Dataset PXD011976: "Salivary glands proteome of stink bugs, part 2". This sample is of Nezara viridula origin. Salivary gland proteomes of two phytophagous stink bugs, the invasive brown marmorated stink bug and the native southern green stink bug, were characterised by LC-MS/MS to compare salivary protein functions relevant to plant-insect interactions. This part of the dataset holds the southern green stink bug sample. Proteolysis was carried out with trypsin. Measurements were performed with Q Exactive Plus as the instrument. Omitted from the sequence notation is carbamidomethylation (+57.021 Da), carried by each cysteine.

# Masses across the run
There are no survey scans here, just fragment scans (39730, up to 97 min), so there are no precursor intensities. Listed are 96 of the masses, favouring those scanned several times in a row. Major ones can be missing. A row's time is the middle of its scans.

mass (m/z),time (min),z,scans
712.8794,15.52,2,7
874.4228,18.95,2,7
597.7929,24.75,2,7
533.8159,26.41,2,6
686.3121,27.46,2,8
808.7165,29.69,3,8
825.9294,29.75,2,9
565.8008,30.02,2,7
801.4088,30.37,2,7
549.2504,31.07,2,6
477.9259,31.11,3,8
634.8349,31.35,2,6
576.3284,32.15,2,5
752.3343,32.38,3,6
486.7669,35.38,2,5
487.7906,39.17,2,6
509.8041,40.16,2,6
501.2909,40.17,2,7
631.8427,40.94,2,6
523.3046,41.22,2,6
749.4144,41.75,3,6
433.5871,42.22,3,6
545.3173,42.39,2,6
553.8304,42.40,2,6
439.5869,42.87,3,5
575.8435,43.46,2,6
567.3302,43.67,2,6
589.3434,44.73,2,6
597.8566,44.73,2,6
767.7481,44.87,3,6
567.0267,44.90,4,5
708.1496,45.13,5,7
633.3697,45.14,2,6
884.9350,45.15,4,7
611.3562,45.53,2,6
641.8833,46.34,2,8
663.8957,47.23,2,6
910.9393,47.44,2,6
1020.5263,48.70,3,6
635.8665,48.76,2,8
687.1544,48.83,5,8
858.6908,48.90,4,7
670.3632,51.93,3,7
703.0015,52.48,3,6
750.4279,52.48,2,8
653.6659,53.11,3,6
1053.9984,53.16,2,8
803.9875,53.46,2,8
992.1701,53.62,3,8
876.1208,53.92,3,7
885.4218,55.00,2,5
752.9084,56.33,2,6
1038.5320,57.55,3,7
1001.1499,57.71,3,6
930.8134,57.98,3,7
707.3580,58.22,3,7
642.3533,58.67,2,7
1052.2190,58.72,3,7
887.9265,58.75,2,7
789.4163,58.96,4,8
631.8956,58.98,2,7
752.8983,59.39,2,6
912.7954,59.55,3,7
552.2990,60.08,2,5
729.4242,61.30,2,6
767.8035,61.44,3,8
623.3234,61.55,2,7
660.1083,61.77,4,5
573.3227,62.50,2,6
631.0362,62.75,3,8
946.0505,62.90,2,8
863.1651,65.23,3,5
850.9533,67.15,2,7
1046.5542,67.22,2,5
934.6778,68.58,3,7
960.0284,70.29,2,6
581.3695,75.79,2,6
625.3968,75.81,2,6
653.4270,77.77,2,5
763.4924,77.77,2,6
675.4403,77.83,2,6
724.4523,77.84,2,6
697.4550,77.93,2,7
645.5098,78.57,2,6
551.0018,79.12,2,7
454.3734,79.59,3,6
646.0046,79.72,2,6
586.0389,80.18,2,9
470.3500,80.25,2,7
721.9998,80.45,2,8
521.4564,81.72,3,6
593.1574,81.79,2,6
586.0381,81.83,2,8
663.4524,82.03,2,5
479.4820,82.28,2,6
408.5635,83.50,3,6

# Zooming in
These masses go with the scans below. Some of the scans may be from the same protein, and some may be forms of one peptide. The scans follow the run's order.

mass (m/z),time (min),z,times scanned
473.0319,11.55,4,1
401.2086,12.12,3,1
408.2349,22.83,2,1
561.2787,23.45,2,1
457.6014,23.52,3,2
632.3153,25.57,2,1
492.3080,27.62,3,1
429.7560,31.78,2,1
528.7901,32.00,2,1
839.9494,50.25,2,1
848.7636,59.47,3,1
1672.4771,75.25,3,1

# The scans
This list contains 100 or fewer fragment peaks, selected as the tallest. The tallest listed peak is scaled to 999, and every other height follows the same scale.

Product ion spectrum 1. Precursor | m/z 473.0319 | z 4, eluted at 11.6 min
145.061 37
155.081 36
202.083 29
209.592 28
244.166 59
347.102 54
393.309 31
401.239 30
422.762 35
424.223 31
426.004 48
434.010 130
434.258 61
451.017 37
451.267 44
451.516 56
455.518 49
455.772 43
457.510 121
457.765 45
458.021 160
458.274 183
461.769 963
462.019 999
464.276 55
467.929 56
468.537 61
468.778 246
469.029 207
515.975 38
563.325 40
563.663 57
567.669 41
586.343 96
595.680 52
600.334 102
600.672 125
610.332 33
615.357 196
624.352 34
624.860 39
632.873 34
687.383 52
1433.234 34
Call: none found

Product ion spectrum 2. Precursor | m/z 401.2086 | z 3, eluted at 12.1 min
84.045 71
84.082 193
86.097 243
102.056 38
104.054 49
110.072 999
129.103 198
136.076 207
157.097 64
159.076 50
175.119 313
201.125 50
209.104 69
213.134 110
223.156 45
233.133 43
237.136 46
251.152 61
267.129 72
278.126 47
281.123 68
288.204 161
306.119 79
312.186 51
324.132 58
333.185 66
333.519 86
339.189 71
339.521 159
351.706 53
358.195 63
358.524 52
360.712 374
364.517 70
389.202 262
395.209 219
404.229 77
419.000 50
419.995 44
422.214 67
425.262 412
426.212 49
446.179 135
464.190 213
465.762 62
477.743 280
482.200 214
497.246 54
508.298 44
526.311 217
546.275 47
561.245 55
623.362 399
Call: EGHASPPTHIR
Posterior probability: 99%
Source protein: WD repeat-containing protein 36 (NEZAVI_LOCUS8609, A0A9P0MND4)
Annotated peaks: 84.045 Imm-E-H2O, 86.097 Imm-L/I, 102.056 a1, 110.072 Imm-H, 159.076 a2, 175.119 y1, 209.104 int HA, 213.134 y3 2+, 223.156 int HI-CO, 251.152 int HI, 281.123 b6-H2O 2+, 288.204 y2, 306.119 b3-H2O, 312.186 y5 2+, 324.132 b3, 339.189 y9 3+, 351.706 y6-H2O 2+, 358.195 y10 3+, 360.712 y6 2+, 395.209 parent-H2O 3+, 404.229 y7 2+, 425.262 y3, 464.190 b5-H2O, 482.200 b5, 508.298 y4-H2O, 526.311 y4, 561.245 b6-H2O, 623.362 y5

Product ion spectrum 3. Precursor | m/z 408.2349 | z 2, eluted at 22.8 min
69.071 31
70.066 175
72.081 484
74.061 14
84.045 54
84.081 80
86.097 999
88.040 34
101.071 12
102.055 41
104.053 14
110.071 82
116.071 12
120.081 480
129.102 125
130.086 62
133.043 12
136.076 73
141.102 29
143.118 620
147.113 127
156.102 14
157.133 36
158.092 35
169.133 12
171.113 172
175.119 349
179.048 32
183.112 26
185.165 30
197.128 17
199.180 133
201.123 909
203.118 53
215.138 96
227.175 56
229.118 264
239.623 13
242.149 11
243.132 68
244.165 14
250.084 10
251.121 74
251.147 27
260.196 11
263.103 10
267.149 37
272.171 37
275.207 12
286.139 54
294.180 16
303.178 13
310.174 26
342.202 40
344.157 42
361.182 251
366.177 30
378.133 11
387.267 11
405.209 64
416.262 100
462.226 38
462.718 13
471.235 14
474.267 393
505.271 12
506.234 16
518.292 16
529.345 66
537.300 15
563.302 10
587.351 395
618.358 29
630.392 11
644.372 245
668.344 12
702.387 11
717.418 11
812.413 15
Call: unidentified

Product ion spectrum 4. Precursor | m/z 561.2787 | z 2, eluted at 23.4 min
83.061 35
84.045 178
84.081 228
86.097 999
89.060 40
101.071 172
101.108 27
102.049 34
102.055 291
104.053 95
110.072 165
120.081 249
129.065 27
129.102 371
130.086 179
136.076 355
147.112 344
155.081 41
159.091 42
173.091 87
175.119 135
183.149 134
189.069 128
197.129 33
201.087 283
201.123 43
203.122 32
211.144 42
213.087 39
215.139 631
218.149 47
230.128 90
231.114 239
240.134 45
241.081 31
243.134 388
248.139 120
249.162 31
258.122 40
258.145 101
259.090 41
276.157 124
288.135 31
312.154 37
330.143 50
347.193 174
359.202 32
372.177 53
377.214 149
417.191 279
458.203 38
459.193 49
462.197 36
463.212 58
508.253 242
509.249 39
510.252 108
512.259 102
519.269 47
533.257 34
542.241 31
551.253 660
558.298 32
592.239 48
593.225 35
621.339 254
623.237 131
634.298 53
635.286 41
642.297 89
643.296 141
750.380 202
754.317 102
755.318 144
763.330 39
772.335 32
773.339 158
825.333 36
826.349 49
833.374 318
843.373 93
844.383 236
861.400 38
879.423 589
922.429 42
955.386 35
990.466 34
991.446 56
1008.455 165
Call: LEEELMTTR
Posterior probability: 99%
Source protein: Rab-GAP TBC domain-containing protein (NEZAVI_LOCUS6919, A0A9P0MFA6)
Annotated peaks: 84.045 Imm-E-H2O, 86.097 Imm-L/I, 102.055 Imm-E, 104.053 Imm-M, 175.119 y1, 215.139 a2, 243.134 b2, 359.202 y3-H2O, 372.177 b3, 377.214 y3, 508.253 y4, 621.339 y5, 750.380 y6, 879.423 y7, 991.446 y8-NH3

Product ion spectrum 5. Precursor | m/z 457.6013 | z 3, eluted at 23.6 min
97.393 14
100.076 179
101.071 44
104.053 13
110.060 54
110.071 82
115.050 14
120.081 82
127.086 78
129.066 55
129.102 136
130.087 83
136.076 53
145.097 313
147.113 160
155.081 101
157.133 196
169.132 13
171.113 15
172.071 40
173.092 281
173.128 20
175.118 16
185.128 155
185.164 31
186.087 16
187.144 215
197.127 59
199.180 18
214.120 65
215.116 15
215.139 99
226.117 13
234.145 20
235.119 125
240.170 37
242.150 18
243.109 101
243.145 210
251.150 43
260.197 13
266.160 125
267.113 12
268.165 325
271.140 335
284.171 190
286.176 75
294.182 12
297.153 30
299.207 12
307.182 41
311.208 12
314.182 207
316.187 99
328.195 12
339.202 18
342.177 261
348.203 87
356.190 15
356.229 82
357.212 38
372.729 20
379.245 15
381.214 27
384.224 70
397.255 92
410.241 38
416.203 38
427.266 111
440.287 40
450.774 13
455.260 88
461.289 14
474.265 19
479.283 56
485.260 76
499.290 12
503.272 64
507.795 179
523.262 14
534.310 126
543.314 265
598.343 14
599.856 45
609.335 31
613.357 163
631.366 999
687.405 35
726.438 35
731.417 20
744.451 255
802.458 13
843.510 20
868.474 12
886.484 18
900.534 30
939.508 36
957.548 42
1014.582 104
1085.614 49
Call: AITNVRNKAQQK
Posterior probability: 55%
Other contenders: something else [45%]
Source protein: FAM194 C-terminal domain-containing protein (NEZAVI_LOCUS12239, A0A9P0MQN3), if the peptide is right
Annotated peaks: 101.071 Imm-Q, 129.102 y1-H2O, 130.087 y1-NH3, 147.113 y1, 157.133 a2, 185.128 b2, 268.165 b3-H2O, 286.176 b3, 328.195 b6 2+, 474.265 y4, 499.290 b5, 543.314 y9 2+, 1085.614 y9

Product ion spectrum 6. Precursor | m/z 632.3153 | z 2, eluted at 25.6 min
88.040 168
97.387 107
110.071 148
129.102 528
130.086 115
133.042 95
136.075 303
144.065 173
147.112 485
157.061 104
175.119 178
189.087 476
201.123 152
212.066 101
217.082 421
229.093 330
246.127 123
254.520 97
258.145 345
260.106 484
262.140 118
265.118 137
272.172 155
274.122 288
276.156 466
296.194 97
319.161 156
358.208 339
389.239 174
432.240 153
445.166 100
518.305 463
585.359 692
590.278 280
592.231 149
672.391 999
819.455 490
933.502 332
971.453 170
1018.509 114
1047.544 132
Call: DTNNFSPVIEK
Posterior probability: 99%
Source protein: WD repeat-containing protein 36 (NEZAVI_LOCUS8609, A0A9P0MND4)
Annotated peaks: 88.040 a1, 129.102 y1-H2O, 130.086 y1-NH3, 147.112 y1, 189.087 a2, 217.082 b2, 229.093 int NN, 258.145 y2-H2O, 276.156 y2, 389.239 y3, 445.166 b4, 585.359 y5, 592.231 b5, 672.391 y6, 819.455 y7, 933.502 y8, 971.453 b9-NH3, 1047.544 y9

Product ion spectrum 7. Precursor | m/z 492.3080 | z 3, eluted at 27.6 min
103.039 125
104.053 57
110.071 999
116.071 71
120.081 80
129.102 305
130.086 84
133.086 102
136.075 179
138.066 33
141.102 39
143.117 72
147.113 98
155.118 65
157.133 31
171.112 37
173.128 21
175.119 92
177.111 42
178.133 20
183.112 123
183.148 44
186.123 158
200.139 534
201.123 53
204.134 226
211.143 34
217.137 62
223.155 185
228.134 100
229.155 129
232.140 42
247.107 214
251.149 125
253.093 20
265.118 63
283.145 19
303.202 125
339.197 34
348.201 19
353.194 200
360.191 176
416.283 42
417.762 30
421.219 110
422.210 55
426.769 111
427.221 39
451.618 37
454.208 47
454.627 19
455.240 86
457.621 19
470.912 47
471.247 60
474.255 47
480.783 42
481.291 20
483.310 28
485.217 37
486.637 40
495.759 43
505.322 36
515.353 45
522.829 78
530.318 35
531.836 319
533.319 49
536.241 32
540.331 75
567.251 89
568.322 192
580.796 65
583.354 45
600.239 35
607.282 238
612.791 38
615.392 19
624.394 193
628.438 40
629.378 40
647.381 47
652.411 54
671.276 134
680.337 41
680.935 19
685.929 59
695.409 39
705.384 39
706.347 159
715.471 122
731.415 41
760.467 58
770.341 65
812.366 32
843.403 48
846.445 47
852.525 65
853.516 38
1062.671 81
Call: NLGKPLHSLVIVGK
Posterior probability: 99%
Source protein: diphthine methyl ester synthase (NEZAVI_LOCUS8808, A0A9P0HCA6)
Annotated peaks: 110.071 Imm-H, 129.102 y1-H2O, 130.086 y1-NH3, 147.113 y1, 186.123 y2-H2O, 200.139 a2, 204.134 y2, 228.134 b2, 303.202 y3, 348.201 int PLH, 416.283 y4, 417.762 y8-H2O 2+, 426.769 y8 2+, 480.783 b9 2+, 483.310 y9 2+, 515.353 y5, 522.829 y10-H2O 2+, 530.318 b10 2+, 531.836 y10 2+, 615.392 y12-H2O 2+, 624.394 y12 2+, 628.438 y6, 680.935 y13 2+, 715.471 y7, 852.525 y8, 1062.671 y10

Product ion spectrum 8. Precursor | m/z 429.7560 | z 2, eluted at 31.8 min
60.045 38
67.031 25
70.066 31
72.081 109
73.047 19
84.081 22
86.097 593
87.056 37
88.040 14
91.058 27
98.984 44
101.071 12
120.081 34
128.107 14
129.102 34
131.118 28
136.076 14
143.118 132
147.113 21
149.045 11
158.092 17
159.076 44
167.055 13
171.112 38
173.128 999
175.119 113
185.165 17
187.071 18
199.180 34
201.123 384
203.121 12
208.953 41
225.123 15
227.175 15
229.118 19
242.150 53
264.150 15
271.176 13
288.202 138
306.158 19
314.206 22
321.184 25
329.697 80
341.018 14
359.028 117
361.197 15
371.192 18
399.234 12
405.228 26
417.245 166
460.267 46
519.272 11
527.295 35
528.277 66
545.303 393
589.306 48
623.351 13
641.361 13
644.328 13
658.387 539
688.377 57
Call: TVIQELR
Posterior probability: 98%
Source protein: Uncharacterized protein (NEZAVI_LOCUS10422, A0A9P0HGK9)
Annotated peaks: 72.081 Imm-V, 86.097 Imm-L/I, 101.071 Imm-Q, 158.092 y1-NH3, 173.128 a2, 175.119 y1, 201.123 b2, 242.150 int IQ, 264.150 y4-H2O 2+, 271.176 y2-NH3, 288.202 y2, 314.206 b3, 321.184 y5-NH3 2+, 329.697 y5 2+, 371.192 int IQE, 399.234 y3-H2O, 417.245 y3, 527.295 y4-H2O, 528.277 y4-NH3, 545.303 y4, 641.361 y5-NH3, 658.387 y5

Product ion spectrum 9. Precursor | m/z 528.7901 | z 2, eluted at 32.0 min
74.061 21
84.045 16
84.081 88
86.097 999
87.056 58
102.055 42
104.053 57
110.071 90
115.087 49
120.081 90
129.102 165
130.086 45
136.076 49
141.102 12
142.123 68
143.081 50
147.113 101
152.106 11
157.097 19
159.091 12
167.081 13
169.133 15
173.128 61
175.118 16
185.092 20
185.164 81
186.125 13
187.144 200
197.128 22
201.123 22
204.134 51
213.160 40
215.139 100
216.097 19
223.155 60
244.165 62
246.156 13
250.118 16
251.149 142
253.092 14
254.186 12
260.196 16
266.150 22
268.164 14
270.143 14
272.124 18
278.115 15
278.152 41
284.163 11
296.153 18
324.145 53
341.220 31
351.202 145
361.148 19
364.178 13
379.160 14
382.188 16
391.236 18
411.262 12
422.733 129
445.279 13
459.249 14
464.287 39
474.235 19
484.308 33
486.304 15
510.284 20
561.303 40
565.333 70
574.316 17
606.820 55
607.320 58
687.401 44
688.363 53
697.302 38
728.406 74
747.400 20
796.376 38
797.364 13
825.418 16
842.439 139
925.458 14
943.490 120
Call: ITNYTIFGK
Posterior probability: 99%
Source protein: WD repeat-containing protein 36 (NEZAVI_LOCUS8609, A0A9P0MND4)
Annotated peaks: 74.061 Imm-T, 84.081 Imm-K-NH3, 86.097 Imm-L/I, 87.056 Imm-N, 120.081 Imm-F, 129.102 y1-H2O, 130.086 y1-NH3, 136.076 Imm-Y, 147.113 y1, 186.125 y2-H2O, 187.144 a2, 197.128 b2-H2O, 204.134 y2, 215.139 b2, 216.097 int TN, 250.118 int NY-CO, 278.115 int NY, 351.202 y3, 361.148 int TNY-H2O, 379.160 int TNY, 464.287 y4, 474.235 b4-H2O, 565.333 y5, 688.363 b6-H2O, 825.418 y7-NH3, 842.439 y7, 943.490 y8

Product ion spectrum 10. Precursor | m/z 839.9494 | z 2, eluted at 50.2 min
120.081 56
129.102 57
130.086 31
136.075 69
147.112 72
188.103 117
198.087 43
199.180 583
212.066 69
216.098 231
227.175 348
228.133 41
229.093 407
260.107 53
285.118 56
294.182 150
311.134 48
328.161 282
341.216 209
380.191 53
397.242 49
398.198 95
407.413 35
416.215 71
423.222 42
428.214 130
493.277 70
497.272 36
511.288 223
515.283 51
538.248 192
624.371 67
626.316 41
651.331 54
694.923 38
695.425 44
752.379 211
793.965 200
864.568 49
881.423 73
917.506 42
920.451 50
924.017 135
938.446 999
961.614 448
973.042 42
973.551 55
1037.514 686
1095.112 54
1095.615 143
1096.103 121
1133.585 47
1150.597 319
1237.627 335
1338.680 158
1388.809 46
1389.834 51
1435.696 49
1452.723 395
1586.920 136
Call: LINTSLVGETLDEFK
Posterior probability: 99%
Source protein: RING-type E3 ubiquitin transferase (NEZAVI_LOCUS6159, A0A9P0H610)
Annotated peaks: 120.081 Imm-F, 129.102 y1-H2O, 130.086 y1-NH3, 147.112 y1, 188.103 int NT-CO, 198.087 int NT-H2O, 199.180 a2, 216.098 int NT, 227.175 b2, 228.133 int IN, 294.182 y2, 341.216 b3, 416.215 int INTS, 423.222 y3, 511.288 b5-H2O, 538.248 y4, 624.371 b6-H2O, 651.331 y5, 752.379 y6, 881.423 y7, 938.446 y8, 1037.514 y9, 1150.597 y10, 1237.627 y11, 1338.680 y12, 1435.696 y13-NH3, 1452.723 y13

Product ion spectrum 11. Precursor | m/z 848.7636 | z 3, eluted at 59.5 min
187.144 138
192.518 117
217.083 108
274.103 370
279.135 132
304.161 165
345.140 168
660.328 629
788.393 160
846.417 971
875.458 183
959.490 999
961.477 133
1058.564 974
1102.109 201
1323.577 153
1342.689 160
Call: TDGAPIMATGSTVGNIVLWNLEER
Posterior probability: 90%
Source protein: WD repeat-containing protein 36 (NEZAVI_LOCUS8609, A0A9P0MND4)
Annotated peaks: 217.083 b2, 274.103 b3, 304.161 y2, 345.140 b4, 660.328 y5, 846.417 y6, 959.490 y7, 1058.564 y8, 1342.689 y11

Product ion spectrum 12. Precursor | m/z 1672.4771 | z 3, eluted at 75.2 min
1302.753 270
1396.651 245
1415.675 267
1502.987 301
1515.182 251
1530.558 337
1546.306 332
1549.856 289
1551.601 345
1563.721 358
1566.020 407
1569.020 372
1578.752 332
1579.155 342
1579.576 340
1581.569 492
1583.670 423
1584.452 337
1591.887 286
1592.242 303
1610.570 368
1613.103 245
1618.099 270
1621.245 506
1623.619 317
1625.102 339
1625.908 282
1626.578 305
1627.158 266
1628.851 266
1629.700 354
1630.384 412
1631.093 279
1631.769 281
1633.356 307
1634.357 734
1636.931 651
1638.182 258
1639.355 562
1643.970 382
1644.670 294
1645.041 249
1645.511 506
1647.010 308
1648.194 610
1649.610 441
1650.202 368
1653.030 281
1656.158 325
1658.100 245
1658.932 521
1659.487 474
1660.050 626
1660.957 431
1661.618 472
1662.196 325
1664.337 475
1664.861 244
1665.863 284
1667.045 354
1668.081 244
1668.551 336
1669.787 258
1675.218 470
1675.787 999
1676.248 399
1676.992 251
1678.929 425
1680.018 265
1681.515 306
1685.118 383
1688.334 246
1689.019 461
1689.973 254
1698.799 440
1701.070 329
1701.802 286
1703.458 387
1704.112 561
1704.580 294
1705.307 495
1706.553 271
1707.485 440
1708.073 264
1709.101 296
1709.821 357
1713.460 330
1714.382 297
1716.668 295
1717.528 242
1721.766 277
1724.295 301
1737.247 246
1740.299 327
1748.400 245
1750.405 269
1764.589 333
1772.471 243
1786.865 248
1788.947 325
Call: no peptide assigned

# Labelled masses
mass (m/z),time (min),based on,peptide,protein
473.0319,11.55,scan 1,no label,-
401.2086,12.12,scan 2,EGHASPPTHIR,WD repeat-containing protein 36 (A0A9P0MND4)
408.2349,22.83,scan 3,no label,-
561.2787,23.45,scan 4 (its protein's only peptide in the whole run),LEEELMTTR,Rab-GAP TBC domain-containing protein (A0A9P0MFA6) (rests on one peptide)
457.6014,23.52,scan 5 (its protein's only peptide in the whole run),AITNVRNKAQQK (uncertain),"FAM194 C-terminal domain-containing protein (A0A9P0MQN3), if the peptide is right (rests on one peptide)"
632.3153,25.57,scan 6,DTNNFSPVIEK,WD repeat-containing protein 36 (A0A9P0MND4)
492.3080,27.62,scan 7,NLGKPLHSLVIVGK,diphthine methyl ester synthase (A0A9P0HCA6)
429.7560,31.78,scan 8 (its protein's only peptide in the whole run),TVIQELR,Uncharacterized protein (A0A9P0HGK9) (rests on one peptide)
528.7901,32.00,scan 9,ITNYTIFGK,WD repeat-containing protein 36 (A0A9P0MND4)
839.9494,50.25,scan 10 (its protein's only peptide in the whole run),LINTSLVGETLDEFK,RING-type E3 ubiquitin transferase (A0A9P0H610) (rests on one peptide)
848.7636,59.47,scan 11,TDGAPIMATGSTVGNIVLWNLEER,WD repeat-containing protein 36 (A0A9P0MND4)
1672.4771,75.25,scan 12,no label,-

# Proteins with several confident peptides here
- Scans 2, 6, 9 and 11: 4 peptides of WD repeat-containing protein 36 (NEZAVI_LOCUS8609, A0A9P0MND4). These scans cover residues 238-261, 315-325, 767-775 and 782-792 of its 894 residues.